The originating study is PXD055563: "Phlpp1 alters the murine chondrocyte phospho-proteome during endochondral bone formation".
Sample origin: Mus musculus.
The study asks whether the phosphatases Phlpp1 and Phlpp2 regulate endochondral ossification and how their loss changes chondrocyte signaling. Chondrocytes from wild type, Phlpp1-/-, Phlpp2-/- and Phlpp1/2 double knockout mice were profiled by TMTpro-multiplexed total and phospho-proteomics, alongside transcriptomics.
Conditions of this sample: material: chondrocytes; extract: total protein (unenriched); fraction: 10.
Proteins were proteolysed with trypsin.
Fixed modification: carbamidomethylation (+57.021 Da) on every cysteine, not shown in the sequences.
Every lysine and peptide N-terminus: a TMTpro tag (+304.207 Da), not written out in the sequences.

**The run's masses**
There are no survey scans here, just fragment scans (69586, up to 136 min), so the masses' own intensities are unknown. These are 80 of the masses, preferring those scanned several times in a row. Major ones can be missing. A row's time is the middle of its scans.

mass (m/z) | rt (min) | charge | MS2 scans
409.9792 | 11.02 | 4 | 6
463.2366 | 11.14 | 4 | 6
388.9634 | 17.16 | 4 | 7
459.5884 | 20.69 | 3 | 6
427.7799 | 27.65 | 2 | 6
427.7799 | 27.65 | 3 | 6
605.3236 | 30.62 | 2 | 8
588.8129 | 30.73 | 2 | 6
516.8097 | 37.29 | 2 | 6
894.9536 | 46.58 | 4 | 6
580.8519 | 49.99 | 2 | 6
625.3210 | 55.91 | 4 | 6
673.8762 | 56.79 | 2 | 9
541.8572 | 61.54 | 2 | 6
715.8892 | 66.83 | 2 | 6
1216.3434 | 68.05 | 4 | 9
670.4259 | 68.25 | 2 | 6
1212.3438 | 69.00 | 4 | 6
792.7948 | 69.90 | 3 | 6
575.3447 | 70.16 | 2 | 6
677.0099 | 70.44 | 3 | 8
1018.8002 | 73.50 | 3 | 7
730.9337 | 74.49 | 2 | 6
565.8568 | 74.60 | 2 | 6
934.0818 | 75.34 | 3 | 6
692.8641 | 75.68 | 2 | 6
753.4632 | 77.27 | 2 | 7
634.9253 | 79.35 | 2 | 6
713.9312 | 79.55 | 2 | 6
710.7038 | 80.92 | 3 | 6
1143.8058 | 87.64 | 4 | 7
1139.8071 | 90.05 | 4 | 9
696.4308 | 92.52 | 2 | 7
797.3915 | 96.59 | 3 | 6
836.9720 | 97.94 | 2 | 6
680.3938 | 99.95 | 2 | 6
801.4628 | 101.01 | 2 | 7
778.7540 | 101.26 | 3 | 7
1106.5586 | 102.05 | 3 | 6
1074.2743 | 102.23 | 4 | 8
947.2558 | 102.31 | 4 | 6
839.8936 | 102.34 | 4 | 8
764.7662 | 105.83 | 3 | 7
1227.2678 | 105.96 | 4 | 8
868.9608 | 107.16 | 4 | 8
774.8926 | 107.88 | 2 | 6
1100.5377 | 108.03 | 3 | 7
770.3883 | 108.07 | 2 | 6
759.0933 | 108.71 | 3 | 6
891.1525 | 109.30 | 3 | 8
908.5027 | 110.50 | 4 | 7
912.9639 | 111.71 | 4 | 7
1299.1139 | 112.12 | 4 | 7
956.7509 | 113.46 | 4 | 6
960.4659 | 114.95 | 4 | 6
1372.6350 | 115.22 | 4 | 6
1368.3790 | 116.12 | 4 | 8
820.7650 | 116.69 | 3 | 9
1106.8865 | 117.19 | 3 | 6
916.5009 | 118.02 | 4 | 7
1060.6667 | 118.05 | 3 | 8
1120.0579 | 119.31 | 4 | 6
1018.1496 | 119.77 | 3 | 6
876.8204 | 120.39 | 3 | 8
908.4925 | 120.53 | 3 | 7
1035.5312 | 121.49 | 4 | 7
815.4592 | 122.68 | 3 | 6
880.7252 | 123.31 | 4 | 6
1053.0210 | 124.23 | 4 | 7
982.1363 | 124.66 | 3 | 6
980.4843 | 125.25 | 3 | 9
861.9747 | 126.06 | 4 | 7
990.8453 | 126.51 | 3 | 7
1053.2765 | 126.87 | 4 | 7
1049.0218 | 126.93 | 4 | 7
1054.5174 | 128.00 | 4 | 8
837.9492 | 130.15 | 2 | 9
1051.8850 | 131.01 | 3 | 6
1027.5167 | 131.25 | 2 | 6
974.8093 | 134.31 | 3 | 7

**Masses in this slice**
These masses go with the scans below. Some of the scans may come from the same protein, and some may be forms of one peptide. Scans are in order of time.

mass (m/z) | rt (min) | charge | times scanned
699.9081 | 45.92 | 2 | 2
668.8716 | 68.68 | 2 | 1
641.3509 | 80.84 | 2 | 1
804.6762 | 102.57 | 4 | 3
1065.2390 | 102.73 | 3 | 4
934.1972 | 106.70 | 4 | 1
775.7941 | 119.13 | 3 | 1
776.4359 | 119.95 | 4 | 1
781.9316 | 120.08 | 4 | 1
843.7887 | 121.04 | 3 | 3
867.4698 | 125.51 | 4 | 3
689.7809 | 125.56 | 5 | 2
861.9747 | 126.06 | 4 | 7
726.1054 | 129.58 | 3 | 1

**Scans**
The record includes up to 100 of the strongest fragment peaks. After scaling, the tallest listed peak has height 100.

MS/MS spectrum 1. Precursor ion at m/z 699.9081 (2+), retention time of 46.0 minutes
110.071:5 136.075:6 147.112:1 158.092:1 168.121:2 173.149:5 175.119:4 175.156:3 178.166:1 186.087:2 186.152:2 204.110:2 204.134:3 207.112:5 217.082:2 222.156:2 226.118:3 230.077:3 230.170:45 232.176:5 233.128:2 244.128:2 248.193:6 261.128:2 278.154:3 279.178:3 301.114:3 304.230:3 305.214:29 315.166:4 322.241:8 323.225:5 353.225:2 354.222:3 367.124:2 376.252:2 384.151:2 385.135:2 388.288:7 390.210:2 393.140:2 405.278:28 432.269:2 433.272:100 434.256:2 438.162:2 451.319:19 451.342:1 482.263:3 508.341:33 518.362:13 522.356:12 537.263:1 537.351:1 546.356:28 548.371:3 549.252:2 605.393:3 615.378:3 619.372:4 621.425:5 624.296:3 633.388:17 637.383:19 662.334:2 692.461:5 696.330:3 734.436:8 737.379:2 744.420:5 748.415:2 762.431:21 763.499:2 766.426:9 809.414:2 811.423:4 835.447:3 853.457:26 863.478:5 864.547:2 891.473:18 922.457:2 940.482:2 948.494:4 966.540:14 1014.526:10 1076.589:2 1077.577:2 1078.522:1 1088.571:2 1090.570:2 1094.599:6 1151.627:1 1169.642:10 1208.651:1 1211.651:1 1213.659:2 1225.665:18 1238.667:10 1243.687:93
Sequence: QISEDAK (99%)
Fragment matches: 217.082 [internal SE]; 305.214 [whole tag]; 405.278 [a1]; 433.272 [b1]; 451.319 [y1]; 518.362 [a2]; 522.356 [y2]; 546.356 [b2]; 605.393 [a3]; 615.378 [b3-H2O]; 619.372 [y3-H2O]; 633.388 [b3]; 637.383 [y3]; 734.436 [a4]; 744.420 [b4-H2O]; 748.415 [y4-H2O]; 762.431 [b4]; 766.426 [y4]; 835.447 [y5-H2O]; 853.457 [y5]; 948.494 [b6]; 966.540 [y6]

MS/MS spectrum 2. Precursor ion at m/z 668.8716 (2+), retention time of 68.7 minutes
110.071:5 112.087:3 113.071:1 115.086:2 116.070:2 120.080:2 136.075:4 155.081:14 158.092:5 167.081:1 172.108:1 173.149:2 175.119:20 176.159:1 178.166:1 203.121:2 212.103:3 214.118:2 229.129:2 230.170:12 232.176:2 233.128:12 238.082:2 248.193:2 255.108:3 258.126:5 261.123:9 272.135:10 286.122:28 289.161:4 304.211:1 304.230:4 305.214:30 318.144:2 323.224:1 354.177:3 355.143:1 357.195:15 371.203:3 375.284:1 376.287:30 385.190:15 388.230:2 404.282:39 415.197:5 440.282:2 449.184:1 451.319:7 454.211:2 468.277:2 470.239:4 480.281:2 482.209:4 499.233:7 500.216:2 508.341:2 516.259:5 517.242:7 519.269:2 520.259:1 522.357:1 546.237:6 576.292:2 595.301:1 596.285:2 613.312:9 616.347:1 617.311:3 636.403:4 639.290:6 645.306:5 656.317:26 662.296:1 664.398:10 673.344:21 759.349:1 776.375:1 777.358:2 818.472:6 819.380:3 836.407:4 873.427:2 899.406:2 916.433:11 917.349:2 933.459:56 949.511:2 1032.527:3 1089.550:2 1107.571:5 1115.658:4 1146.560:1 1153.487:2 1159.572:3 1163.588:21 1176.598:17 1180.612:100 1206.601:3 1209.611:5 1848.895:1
Sequence: VPYPGMVNR (99%)
Fragment matches: 112.087 [imm(R-NH3)]; 136.075 [imm(Y)]; 158.092 [y1-NH3]; 175.119 [y1]; 272.135 [y2-NH3]; 286.122 [internal PGM]; 289.161 [y2]; 305.214 [whole tag]; 318.144 [internal YPG]; 371.203 [y3-NH3]; 376.287 [a1]; 385.190 [internal PGMV]; 388.230 [y3]; 404.282 [b1]; 415.197 [internal PYPG]; 449.184 [internal YPGM]; 499.233 [internal PGMVN]; 519.269 [y4]; 546.237 [internal PYPGM]; 576.292 [y5]; 636.403 [a3]; 645.306 [internal PYPGMV]; 656.317 [y6-NH3]; 664.398 [b3]; 673.344 [y6]; 818.472 [b5]; 819.380 [y7-NH3]; 836.407 [y7]; 916.433 [y8-NH3]; 933.459 [y8]; 949.511 [b6]

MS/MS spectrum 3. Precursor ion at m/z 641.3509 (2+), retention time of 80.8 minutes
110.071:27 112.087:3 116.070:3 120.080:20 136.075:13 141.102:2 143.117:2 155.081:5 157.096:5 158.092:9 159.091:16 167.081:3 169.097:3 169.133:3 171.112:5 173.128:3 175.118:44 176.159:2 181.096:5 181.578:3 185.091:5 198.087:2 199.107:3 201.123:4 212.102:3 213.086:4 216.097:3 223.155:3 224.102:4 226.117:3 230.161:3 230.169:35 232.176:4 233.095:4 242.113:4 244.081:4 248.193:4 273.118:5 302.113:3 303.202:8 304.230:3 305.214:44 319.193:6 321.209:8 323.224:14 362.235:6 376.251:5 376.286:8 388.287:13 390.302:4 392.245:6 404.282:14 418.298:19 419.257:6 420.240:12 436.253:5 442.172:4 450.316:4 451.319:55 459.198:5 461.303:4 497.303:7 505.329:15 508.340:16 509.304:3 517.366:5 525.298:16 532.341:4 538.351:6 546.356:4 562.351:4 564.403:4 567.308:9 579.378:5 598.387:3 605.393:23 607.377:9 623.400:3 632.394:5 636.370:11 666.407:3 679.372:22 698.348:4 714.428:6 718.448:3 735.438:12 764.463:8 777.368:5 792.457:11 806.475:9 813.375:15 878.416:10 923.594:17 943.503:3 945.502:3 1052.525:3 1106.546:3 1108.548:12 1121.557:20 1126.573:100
Sequence: VTMVAWDR (98%)
Fragment matches: 112.087 [imm(R-NH3)]; 158.092 [y1-NH3]; 159.091 [imm(W)]; 175.118 [y1]; 273.118 [y2-NH3]; 305.214 [whole tag]; 376.286 [a1]; 404.282 [b1]; 459.198 [y3-NH3]; 505.329 [b2]; 636.370 [b3]; 735.438 [b4]; 777.368 [y6]; 806.475 [b5]; 878.416 [y7]

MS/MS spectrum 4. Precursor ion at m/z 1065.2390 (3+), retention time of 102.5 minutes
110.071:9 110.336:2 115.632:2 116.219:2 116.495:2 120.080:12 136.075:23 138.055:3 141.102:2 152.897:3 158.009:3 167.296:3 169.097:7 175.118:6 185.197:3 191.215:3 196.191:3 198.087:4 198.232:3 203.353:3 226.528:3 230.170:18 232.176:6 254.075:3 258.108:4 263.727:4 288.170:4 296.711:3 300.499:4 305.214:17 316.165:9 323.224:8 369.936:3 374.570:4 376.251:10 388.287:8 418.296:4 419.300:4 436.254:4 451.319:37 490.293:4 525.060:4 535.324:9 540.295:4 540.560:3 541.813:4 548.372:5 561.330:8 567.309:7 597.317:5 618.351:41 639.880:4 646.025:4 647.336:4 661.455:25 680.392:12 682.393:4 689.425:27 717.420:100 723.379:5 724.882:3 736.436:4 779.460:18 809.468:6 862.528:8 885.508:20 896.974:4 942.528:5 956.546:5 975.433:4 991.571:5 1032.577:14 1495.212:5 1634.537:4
Sequence: AGGAGVPAFYTSTGYGTLVQEGGSPIK (90%)
Fragment matches: 120.080 [imm(F)]; 136.075 [imm(Y)]; 141.102 [internal PA-CO]; 169.097 [internal PA]; 258.108 [internal QE]; 305.214 [whole tag]; 316.165 [internal PAF]; 376.251 [b1]; 451.319 [y1]; 490.293 [b3]; 561.330 [b4]; 618.351 [b5]; 661.455 [y3]; 689.425 [a6]; 717.420 [b6]; 862.528 [y6]; 885.508 [b8]; 991.571 [y7]; 1032.577 [b9]

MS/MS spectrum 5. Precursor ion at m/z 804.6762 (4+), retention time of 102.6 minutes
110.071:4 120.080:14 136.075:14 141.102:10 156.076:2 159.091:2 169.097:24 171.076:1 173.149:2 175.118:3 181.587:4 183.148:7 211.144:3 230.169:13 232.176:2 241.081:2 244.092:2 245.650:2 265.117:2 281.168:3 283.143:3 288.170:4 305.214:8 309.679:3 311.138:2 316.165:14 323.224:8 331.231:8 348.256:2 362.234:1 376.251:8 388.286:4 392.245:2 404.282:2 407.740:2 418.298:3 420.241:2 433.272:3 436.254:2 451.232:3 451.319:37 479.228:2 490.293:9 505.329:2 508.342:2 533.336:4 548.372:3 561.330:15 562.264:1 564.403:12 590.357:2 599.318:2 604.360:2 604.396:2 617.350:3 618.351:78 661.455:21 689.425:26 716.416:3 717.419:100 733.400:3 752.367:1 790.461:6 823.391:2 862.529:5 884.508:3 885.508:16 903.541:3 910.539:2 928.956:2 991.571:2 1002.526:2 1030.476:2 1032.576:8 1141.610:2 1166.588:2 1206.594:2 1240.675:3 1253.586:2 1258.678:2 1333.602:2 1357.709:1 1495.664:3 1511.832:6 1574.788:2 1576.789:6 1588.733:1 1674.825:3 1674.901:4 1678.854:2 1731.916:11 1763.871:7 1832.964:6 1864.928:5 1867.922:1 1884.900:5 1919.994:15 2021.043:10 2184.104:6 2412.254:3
Compared with scan 4, this peptide measures about 21.98 Da heavier. Recurring here: scan 4's b4, b5, b6, b8, b9, y1, y3 and y6.
Sequence: AGGAGVPAFYTSTGYGTLVQEGGSPIK and a sodium ion in place of a proton (+21.982 Da), position not fixed by the fragments (90%)
Fragment matches: 120.080 [imm(F)]; 136.075 [imm(Y)]; 141.102 [internal PA-CO]; 169.097 [internal PA]; 183.148 [internal PI-CO]; 211.144 [internal PI]; 265.117 [internal YT]; 283.143 [internal FY-CO]; 305.214 [whole tag]; 311.138 [internal FY]; 316.165 [internal PAF]; 331.231 [y3^2]; 348.256 [a1]; 376.251 [b1]; 433.272 [b2]; 451.319 [y1]; 479.228 [internal PAFY]; 490.293 [b3]; 533.336 [a4]; 561.330 [b4]; 564.403 [y2]; 590.357 [a5]; 618.351 [b5]; 661.455 [y3]; 689.425 [a6]; 717.419 [b6]; 862.529 [y6]; 885.508 [b8]; 1032.576 [b9]; 1141.610 [y8]; 1240.675 [y9]; 1511.832 [y12]; 1674.901 [y13]; 1731.916 [y14]; 1832.964 [y15]; 1919.994 [y16]; 2021.043 [y17]; 2184.104 [y18]

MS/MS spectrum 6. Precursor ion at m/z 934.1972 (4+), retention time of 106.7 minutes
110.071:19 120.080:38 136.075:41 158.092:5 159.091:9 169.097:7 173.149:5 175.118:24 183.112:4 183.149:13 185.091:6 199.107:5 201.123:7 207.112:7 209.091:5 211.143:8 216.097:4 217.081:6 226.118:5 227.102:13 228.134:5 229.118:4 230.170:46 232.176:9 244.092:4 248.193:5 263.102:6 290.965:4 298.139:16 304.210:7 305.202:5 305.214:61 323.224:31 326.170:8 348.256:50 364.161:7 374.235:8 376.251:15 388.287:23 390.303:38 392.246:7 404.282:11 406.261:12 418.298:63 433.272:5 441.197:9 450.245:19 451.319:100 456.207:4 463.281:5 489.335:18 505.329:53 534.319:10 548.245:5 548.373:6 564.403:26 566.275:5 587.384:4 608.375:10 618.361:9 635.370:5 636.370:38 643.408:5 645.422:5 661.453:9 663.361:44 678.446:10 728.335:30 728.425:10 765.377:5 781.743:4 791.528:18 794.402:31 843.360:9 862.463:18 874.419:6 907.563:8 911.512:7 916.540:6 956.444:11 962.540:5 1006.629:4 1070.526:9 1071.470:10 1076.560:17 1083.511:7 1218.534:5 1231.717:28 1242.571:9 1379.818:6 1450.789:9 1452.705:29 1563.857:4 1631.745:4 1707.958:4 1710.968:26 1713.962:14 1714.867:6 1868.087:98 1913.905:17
Sequence: SAAEMYGSVPEHPSPSPLLSSSFDLDYDFQR (90%)
Fragment matches: 110.071 [imm(H)]; 120.080 [imm(F)]; 136.075 [imm(Y)]; 158.092 [y1-NH3]; 175.118 [y1]; 305.214 [whole tag]; 326.170 [internal VPE]; 364.161 [internal PEH]; 392.246 [b1]; 450.245 [y3]; 463.281 [b2]; 534.319 [b3]; 548.245 [y4-NH3]; 635.370 [a4]; 663.361 [b4]; 728.335 [y5]; 794.402 [b5]; 843.360 [y6]; 874.419 [b14^2]; 956.444 [y7]; 1071.470 [y8]; 1083.511 [b8-H2O]; 1218.534 [y9]; 1913.905 [b16-H2O]

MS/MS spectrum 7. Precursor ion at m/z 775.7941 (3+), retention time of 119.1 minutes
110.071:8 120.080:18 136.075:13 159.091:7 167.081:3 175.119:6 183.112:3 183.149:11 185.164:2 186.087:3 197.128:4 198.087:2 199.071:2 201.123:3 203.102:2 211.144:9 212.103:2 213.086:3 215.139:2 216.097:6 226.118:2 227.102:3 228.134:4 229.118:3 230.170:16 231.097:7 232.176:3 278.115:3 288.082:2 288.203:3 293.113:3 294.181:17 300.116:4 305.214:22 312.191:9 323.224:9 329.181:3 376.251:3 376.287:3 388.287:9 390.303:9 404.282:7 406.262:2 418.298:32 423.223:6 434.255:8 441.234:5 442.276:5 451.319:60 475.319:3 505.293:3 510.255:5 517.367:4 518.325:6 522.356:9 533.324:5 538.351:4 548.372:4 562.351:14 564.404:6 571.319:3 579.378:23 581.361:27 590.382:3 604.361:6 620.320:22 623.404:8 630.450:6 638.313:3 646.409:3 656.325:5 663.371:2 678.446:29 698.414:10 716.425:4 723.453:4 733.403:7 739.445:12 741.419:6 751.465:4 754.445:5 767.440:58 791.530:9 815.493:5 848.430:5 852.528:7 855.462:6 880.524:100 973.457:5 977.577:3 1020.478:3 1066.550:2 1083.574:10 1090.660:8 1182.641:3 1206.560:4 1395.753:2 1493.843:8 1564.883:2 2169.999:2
Sequence: unknown

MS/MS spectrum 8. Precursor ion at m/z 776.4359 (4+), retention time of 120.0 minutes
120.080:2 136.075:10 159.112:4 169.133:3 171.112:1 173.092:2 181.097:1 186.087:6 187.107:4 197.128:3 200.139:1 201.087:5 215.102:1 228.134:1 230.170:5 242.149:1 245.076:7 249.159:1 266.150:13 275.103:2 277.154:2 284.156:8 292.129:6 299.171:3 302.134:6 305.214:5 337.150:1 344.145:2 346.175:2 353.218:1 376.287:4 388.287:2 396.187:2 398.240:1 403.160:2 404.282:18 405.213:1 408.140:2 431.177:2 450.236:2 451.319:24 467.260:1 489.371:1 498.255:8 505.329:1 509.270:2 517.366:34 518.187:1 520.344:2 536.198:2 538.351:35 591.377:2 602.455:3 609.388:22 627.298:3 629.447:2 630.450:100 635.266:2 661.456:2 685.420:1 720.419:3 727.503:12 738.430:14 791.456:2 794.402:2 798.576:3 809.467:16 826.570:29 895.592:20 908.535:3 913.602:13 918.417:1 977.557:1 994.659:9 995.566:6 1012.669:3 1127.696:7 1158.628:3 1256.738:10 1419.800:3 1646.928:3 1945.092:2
Sequence: VILPVSVDEYQVGQLYSVAEASK (99%)
Fragment matches: 136.075 [imm(Y)]; 159.112 [internal VS-CO]; 169.133 [internal PV-CO]; 171.112 [internal VA]; 173.092 [internal AE-CO]; 186.087 [internal GQ]; 187.107 [internal VS]; 197.128 [internal PV]; 200.139 [internal QV-CO]; 201.087 [internal AE]; 215.102 [internal VD]; 228.134 [internal QV]; 242.149 [internal QL]; 245.076 [internal DE]; 249.159 [internal LY-CO]; 277.154 [internal LY]; 292.129 [internal YQ]; 299.171 [internal GQL]; 302.134 [internal SVD]; 305.214 [whole tag]; 344.145 [internal VDE]; 376.287 [a1]; 398.240 [internal VGQL]; 404.282 [b1]; 405.213 [internal QLY]; 408.140 [internal DEY]; 431.177 [internal SVDE]; 451.319 [y1]; 489.371 [a2]; 498.255 [internal PVSVD]; 517.366 [b2]; 520.344 [y2-H2O]; 536.198 [internal DEYQ]; 538.351 [y2]; 591.377 [y3-H2O]; 602.455 [a3]; 609.388 [y3]; 627.298 [internal PVSVDE]; 630.450 [b3]; 720.419 [y4-H2O]; 727.503 [b4]; 738.430 [y4]; 791.456 [y5-H2O]; 798.576 [a5]; 809.467 [y5]; 826.570 [b5]; 895.592 [b6-H2O]; 908.535 [y6]; 913.602 [b6]; 977.557 [y7-H2O]; 994.659 [b7-H2O]; 995.566 [y7]; 1012.669 [b7]; 1127.696 [b8]; 1158.628 [y8]; 1256.738 [b9]; 1419.800 [b10]; 1646.928 [b12]; 1945.092 [b15]

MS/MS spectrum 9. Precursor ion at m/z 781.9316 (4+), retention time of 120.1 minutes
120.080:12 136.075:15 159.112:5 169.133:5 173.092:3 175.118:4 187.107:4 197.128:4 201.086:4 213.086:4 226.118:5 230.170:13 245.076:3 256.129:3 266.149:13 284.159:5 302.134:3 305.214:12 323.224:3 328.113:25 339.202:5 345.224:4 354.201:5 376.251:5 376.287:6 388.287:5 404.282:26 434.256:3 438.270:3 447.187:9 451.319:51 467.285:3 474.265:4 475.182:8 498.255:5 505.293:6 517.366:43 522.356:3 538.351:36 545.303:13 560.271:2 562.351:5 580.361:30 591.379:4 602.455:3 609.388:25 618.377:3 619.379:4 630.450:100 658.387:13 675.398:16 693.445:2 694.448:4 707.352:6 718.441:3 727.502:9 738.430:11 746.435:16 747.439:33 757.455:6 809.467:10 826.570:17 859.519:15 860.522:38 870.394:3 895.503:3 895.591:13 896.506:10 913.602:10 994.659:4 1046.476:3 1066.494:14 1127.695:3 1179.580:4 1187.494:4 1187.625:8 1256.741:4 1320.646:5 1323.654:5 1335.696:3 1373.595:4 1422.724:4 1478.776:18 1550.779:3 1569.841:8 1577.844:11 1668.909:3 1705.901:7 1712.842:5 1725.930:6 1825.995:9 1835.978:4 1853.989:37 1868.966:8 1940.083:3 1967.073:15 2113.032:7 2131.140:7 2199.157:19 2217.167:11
Sequence: unidentified

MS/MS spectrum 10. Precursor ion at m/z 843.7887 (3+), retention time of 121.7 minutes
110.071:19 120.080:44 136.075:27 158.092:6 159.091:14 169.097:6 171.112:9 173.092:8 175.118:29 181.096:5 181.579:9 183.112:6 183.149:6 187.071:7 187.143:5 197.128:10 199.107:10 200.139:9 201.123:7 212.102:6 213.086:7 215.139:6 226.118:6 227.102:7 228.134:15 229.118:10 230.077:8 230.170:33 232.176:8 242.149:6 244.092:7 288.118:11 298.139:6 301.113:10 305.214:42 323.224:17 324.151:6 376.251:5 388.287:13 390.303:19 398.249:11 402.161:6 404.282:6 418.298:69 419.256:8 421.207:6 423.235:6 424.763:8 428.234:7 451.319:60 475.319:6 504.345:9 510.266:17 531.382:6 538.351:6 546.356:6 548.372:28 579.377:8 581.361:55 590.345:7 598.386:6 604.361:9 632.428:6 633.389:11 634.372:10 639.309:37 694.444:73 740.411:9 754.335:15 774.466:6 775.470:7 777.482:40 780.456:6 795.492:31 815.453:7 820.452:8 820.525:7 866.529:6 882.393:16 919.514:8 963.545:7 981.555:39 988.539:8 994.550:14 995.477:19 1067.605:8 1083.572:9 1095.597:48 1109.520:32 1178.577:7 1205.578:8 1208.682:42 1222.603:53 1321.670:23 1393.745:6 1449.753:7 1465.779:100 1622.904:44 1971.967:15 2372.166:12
Sequence: IYLTADNLVLNLQDESFTR (99%)
Fragment matches: 120.080 [imm(F)]; 136.075 [imm(Y)]; 158.092 [y1-NH3]; 173.092 [internal TA]; 175.118 [y1]; 187.071 [internal AD]; 187.143 [internal LT-CO]; 197.128 [internal LT-H2O]; 200.139 [internal NL-CO]; 215.139 [internal LT]; 228.134 [internal NL]; 230.077 [internal DN]; 242.149 [internal LQ]; 244.092 [internal QD]; 288.118 [internal TAD]; 301.113 [internal ADN]; 305.214 [whole tag]; 390.303 [a1]; 402.161 [internal TADN]; 418.298 [b1]; 423.235 [y3]; 510.266 [y4]; 581.361 [b2]; 639.309 [y5]; 694.444 [b3]; 754.335 [y6]; 777.482 [b4-H2O]; 795.492 [b4]; 866.529 [b5]; 882.393 [y7]; 963.545 [b6-H2O]; 981.555 [b6]; 995.477 [y8]; 1067.605 [a7]; 1095.597 [b7]; 1109.520 [y9]; 1205.578 [y10-NH3]; 1208.682 [b8]; 1222.603 [y10]; 1321.670 [y11]

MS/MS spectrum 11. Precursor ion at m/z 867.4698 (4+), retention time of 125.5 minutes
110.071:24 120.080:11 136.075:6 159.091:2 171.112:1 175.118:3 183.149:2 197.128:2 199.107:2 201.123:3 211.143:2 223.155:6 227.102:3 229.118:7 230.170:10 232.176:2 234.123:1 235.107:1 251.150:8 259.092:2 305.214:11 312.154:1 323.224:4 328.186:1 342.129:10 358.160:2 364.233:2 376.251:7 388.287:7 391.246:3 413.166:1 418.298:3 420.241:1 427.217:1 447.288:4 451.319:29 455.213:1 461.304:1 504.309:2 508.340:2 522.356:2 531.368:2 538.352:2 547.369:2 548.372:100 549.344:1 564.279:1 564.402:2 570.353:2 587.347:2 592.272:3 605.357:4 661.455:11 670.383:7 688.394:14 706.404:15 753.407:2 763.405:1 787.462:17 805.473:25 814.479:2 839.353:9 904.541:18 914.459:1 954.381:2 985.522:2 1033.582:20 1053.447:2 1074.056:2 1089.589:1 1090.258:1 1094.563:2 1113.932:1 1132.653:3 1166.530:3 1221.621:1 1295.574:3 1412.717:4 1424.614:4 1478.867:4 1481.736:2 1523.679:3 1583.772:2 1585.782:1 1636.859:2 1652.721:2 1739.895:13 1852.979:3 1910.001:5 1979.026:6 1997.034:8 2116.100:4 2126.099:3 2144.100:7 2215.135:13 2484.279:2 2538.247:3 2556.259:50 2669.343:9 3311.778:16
Sequence: AAGTTVVEVEEIVDIGSFAPEDIHIPK with a sodium ion in place of a proton (+21.982 Da) (unlocalised) (90%)
Fragment matches: 110.071 [imm(H)]; 120.080 [imm(F)]; 171.112 [internal IG]; 183.149 [internal IP-CO]; 199.107 [internal PE-CO]; 201.123 [internal TV]; 211.143 [internal IP]; 223.155 [internal IH-CO]; 227.102 [internal PE]; 229.118 [internal VE]; 235.107 [internal SF]; 251.150 [internal IH]; 305.214 [whole tag]; 328.186 [internal VVE]; 342.129 [internal PED]; 358.160 [internal EDI]; 364.233 [internal IHI]; 376.251 [b1]; 391.246 [y4-NH3^2]; 413.166 [internal APED]; 447.288 [b2]; 451.319 [y1]; 455.213 [internal PEDI]; 504.309 [b3]; 548.372 [y2]; 587.347 [b4-H2O]; 592.272 [internal PEDIH]; 605.357 [b4]; 661.455 [y3]; 688.394 [b5-H2O]; 706.404 [b5]; 787.462 [b6-H2O]; 805.473 [b6]; 904.541 [b7]; 1033.582 [b8]; 1132.653 [b9]; 1412.717 [b11]; 1739.895 [b14]; 1852.979 [b15]; 1910.001 [b16]; 1979.026 [b17-H2O]; 1997.034 [b17]; 2116.100 [a18]; 2126.099 [b18-H2O]; 2144.100 [b18]; 2215.135 [b19]; 2538.247 [b22-H2O]; 2556.259 [b22]; 2669.343 [b23]

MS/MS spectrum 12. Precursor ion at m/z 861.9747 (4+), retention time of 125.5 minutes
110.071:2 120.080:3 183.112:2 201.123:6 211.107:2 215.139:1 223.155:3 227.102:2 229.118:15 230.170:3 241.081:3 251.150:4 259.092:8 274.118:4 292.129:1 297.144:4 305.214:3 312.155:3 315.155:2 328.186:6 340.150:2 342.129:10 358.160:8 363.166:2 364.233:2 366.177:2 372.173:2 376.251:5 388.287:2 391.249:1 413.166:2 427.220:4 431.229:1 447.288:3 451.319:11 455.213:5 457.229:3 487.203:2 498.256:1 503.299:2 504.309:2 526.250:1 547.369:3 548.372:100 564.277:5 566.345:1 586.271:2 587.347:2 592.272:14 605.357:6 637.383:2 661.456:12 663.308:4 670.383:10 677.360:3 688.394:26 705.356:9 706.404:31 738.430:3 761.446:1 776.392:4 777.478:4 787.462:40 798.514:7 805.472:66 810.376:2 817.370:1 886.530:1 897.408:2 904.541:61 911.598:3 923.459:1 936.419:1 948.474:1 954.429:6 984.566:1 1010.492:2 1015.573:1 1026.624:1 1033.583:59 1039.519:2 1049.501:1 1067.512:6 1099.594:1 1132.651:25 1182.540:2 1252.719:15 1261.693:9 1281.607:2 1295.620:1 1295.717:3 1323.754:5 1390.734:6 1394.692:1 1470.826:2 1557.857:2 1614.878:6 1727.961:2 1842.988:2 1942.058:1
Relative to scan 11, the neutral mass is about 21.98 Da lighter. Shared peaks include scan 11's b5, b6, b7, b8, b9, y1, y2 and y3. Shifted by that mass: scan 11's b11 to 1390.734.
Sequence: AAGTTVVEVEEIVDIGSFAPEDIHIPK (99%)
Fragment matches: 110.071 [imm(H)]; 120.080 [imm(F)]; 183.112 [internal TV-H2O]; 201.123 [internal TV]; 211.107 [internal VE-H2O]; 223.155 [internal IH-CO]; 227.102 [internal PE]; 229.118 [internal VE]; 241.081 [internal EE-H2O]; 251.150 [internal IH]; 259.092 [internal EE]; 274.118 [internal GSF-H2O]; 292.129 [internal GSF]; 305.214 [whole tag]; 328.186 [internal VVE]; 340.150 [internal EVE-H2O]; 342.129 [internal PED]; 358.160 [internal EVE]; 363.166 [internal GSFA]; 364.233 [internal IHI]; 366.177 [internal DIH]; 372.173 [internal EEI]; 376.251 [b1]; 391.249 [y4-NH3^2]; 413.166 [internal APED]; 447.288 [b2]; 451.319 [y1]; 455.213 [internal PEDI]; 457.229 [internal VEVE]; 487.203 [internal EVEE]; 504.309 [b3]; 548.372 [y2]; 587.347 [b4-H2O]; 592.272 [internal PEDIH]; 605.357 [b4]; 661.456 [y3]; 688.394 [b5-H2O]; 705.356 [internal PEDIHI]; 706.404 [b5]; 777.478 [a6]; 787.462 [b6-H2O]; 798.514 [y4]; 805.472 [b6]; 886.530 [b7-H2O]; 904.541 [b7]; 911.598 [y5]; 1015.573 [b8-H2O]; 1026.624 [y6]; 1033.583 [b8]; 1132.651 [b9]; 1252.719 [y8]; 1261.693 [b10]; 1323.754 [y9]; 1390.734 [b11]; 1470.826 [y10]; 1557.857 [y11]; 1614.878 [y12]; 1727.961 [y13]; 1842.988 [y14]; 1942.058 [y15]

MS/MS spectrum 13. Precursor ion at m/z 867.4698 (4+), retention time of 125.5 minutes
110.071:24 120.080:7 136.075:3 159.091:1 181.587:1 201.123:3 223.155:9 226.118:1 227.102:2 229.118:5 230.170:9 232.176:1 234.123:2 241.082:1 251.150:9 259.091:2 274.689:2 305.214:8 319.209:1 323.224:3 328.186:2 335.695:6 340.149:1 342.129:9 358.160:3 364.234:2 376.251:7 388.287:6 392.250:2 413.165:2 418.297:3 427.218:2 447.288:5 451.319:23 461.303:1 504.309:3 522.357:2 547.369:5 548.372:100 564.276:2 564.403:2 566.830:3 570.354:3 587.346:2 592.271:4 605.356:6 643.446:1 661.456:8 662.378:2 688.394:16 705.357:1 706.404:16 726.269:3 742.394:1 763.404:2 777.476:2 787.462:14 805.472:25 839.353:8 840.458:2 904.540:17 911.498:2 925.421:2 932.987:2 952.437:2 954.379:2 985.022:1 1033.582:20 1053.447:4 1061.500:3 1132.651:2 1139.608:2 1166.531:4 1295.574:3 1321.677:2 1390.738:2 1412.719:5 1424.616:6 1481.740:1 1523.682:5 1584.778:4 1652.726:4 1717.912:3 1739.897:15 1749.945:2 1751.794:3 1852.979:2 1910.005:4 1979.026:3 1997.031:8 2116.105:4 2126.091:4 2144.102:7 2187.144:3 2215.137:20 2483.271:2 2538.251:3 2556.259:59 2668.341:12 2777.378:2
Sequence: unidentified

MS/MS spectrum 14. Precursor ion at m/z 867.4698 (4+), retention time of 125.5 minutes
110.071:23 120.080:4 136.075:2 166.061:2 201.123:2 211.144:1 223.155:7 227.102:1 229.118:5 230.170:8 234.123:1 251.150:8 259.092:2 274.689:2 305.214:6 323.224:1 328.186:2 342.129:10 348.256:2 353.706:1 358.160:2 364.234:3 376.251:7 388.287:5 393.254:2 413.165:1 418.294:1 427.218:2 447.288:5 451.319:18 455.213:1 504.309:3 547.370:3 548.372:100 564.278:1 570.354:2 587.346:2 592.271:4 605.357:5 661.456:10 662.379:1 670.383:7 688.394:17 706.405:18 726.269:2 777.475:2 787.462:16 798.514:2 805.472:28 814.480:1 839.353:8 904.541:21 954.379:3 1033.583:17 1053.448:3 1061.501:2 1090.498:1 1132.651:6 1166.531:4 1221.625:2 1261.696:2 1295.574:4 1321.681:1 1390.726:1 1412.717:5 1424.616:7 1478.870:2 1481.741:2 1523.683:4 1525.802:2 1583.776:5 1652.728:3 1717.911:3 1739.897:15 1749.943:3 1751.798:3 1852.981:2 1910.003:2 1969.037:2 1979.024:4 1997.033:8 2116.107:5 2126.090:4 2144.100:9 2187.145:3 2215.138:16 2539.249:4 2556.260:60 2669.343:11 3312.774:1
The same precursor as scan 11 and at about the same time. A modification may sit on another residue here, which would move the fragments between the two sites. Shared peaks include that scan's b17, b18, b19, b22, b23, y1, y2 and y3.
Sequence: AAGTTVVEVEEIVDIGSFAPEDIHIPK plus a sodium ion in place of a proton (+21.982 Da), site not determined (90%)
Fragment matches: 110.071 [imm(H)]; 120.080 [imm(F)]; 201.123 [internal TV]; 211.144 [internal IP]; 223.155 [internal IH-CO]; 227.102 [internal PE]; 229.118 [internal VE]; 251.150 [internal IH]; 274.689 [y2^2]; 305.214 [whole tag]; 328.186 [internal VVE]; 342.129 [internal PED]; 348.256 [a1]; 358.160 [internal EVE]; 364.234 [internal IHI]; 376.251 [b1]; 413.165 [internal APED]; 447.288 [b2]; 451.319 [y1]; 455.213 [internal PEDI]; 504.309 [b3]; 548.372 [y2]; 587.346 [b4-H2O]; 592.271 [internal PEDIH]; 605.357 [b4]; 661.456 [y3]; 662.379 [y9^2]; 688.394 [b5-H2O]; 706.405 [b5]; 777.475 [a6]; 787.462 [b6-H2O]; 798.514 [y4]; 805.472 [b6]; 904.541 [b7]; 1033.583 [b8]; 1132.651 [b9]; 1261.696 [b10]; 1412.717 [b11]; 1525.802 [b12]; 1739.897 [b14]; 1852.981 [b15]; 1910.003 [b16]; 1969.037 [a17]; 1979.024 [b17-H2O]; 1997.033 [b17]; 2116.107 [a18]; 2126.090 [b18-H2O]; 2144.100 [b18]; 2187.145 [a19]; 2215.138 [b19]; 2556.260 [b22]; 2669.343 [b23]

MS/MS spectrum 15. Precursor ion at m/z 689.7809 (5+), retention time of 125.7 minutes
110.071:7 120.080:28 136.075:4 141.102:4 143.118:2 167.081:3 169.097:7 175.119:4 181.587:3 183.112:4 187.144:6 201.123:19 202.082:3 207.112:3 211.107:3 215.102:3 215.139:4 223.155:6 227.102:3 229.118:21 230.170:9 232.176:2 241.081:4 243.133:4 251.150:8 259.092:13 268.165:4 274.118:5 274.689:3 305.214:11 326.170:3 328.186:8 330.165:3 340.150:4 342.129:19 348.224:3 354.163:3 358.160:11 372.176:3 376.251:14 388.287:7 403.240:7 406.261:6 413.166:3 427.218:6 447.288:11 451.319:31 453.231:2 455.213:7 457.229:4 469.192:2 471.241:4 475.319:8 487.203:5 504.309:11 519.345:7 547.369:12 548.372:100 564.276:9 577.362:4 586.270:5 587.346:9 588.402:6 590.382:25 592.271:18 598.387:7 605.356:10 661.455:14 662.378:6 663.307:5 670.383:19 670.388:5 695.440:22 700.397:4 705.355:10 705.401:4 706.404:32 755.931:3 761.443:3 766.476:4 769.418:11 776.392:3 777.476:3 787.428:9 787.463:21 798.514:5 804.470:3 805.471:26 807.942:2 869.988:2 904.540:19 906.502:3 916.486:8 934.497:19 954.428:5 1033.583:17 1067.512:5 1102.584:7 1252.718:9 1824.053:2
Same neutral mass as scan 12, in a different charge state and at about the same time. Shared peaks include scan 12's b6, b7, b8, y1, y2, y3, y4 and y8.
Sequence: AAGTTVVEVEEIVDIGSFAPEDIHIPK (99%)
Fragment matches: 110.071 [imm(H)]; 120.080 [imm(F)]; 141.102 [internal AP-CO]; 169.097 [internal AP]; 183.112 [internal TV-H2O]; 201.123 [internal TV]; 211.107 [internal VE-H2O]; 215.102 [internal VD]; 215.139 [internal EI-CO]; 223.155 [internal IH-CO]; 227.102 [internal PE]; 229.118 [internal VE]; 241.081 [internal EE-H2O]; 243.133 [internal EI]; 251.150 [internal IH]; 259.092 [internal EE]; 274.689 [y2^2]; 305.214 [whole tag]; 328.186 [internal VVE]; 340.150 [internal EVE-H2O]; 342.129 [internal PED]; 354.163 [internal EEI-H2O]; 358.160 [internal EVE]; 372.176 [internal EEI]; 376.251 [b1]; 413.166 [internal APED]; 447.288 [b2]; 451.319 [y1]; 455.213 [internal PEDI]; 457.229 [internal VEVE]; 471.241 [internal VEEI]; 487.203 [internal EVEE]; 504.309 [b3]; 548.372 [y2]; 577.362 [a4]; 587.346 [b4-H2O]; 592.271 [internal PEDIH]; 605.356 [b4]; 661.455 [y3]; 662.378 [y9^2]; 705.355 [internal PEDIHI]; 706.404 [b5]; 777.476 [a6]; 787.463 [b6-H2O]; 798.514 [y4]; 805.471 [b6]; 807.942 [y12^2]; 904.540 [b7]; 1033.583 [b8]; 1252.718 [y8]

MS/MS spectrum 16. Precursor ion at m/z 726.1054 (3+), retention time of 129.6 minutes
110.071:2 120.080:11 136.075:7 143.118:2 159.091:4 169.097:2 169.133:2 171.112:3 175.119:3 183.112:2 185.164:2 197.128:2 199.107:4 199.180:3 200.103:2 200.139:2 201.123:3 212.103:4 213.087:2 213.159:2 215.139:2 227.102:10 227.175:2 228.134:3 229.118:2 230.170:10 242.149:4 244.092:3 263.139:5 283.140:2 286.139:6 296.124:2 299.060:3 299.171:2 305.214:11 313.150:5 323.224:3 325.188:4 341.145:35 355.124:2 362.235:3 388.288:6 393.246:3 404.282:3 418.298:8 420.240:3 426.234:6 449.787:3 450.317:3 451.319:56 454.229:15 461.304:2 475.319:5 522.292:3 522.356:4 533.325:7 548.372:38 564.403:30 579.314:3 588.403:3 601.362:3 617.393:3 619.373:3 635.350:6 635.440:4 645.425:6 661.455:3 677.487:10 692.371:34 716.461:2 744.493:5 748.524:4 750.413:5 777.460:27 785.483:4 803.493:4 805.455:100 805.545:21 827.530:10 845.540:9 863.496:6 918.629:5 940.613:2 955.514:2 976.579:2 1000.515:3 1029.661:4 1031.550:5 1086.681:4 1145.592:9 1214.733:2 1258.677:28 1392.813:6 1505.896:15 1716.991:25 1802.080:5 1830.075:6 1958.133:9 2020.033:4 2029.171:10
Sequence: GLCGIPENLIGALLK (99%)
Fragment matches: 242.149 [internal IGA]; 305.214 [whole tag]; 341.145 [internal PEN]; 362.235 [b1]; 451.319 [y1]; 454.229 [internal IPEN]; 475.319 [b2]; 564.403 [y2]; 635.350 [b3]; 677.487 [y3]; 692.371 [b4]; 748.524 [y4]; 777.460 [a5]; 805.455 [b5]; 805.545 [y5]; 918.629 [y6]; 1031.550 [b7]; 1145.592 [b8]; 1258.677 [b9]

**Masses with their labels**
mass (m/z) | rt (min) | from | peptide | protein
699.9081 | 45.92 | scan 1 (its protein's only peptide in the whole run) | QISEDAK | Rapgef4 (rests on one peptide)
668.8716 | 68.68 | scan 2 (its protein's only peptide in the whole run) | VPYPGMVNR | Src (or a close relative) (rests on one peptide)
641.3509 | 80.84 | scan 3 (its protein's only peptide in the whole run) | VTMVAWDR | Brwd3 (or a close relative) (rests on one peptide)
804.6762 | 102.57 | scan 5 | AGGAGVPAFYTSTGYGTLVQEGGSPIK with a sodium ion in place of a proton (+21.982 Da) (unlocalised) | Oxct1
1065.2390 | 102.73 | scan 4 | AGGAGVPAFYTSTGYGTLVQEGGSPIK | Oxct1
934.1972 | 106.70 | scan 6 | SAAEMYGSVPEHPSPSPLLSSSFDLDYDFQR | Hnrnpc
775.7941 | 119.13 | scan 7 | unknown | -
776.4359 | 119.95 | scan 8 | VILPVSVDEYQVGQLYSVAEASK | Pitpna
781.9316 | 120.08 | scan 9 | unknown | -
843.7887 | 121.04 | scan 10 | IYLTADNLVLNLQDESFTR | Phb2
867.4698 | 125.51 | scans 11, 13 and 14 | AAGTTVVEVEEIVDIGSFAPEDIHIPK with a sodium ion in place of a proton (+21.982 Da) (unlocalised) | Oxct1
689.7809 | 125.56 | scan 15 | AAGTTVVEVEEIVDIGSFAPEDIHIPK | Oxct1
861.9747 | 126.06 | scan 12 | AAGTTVVEVEEIVDIGSFAPEDIHIPK | Oxct1
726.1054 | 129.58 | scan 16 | GLCGIPENLIGALLK | Oxct1

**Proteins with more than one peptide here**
- Scans 4, 5, 11, 12, 14, 15 and 16: 3 peptides of Succinyl-CoA:3-ketoacid coenzyme A transferase 1, mitochondrial (Oxct1, Q9D0K2). These scans cover residues 65-79, 147-173 and 237-263 of its 520 residues.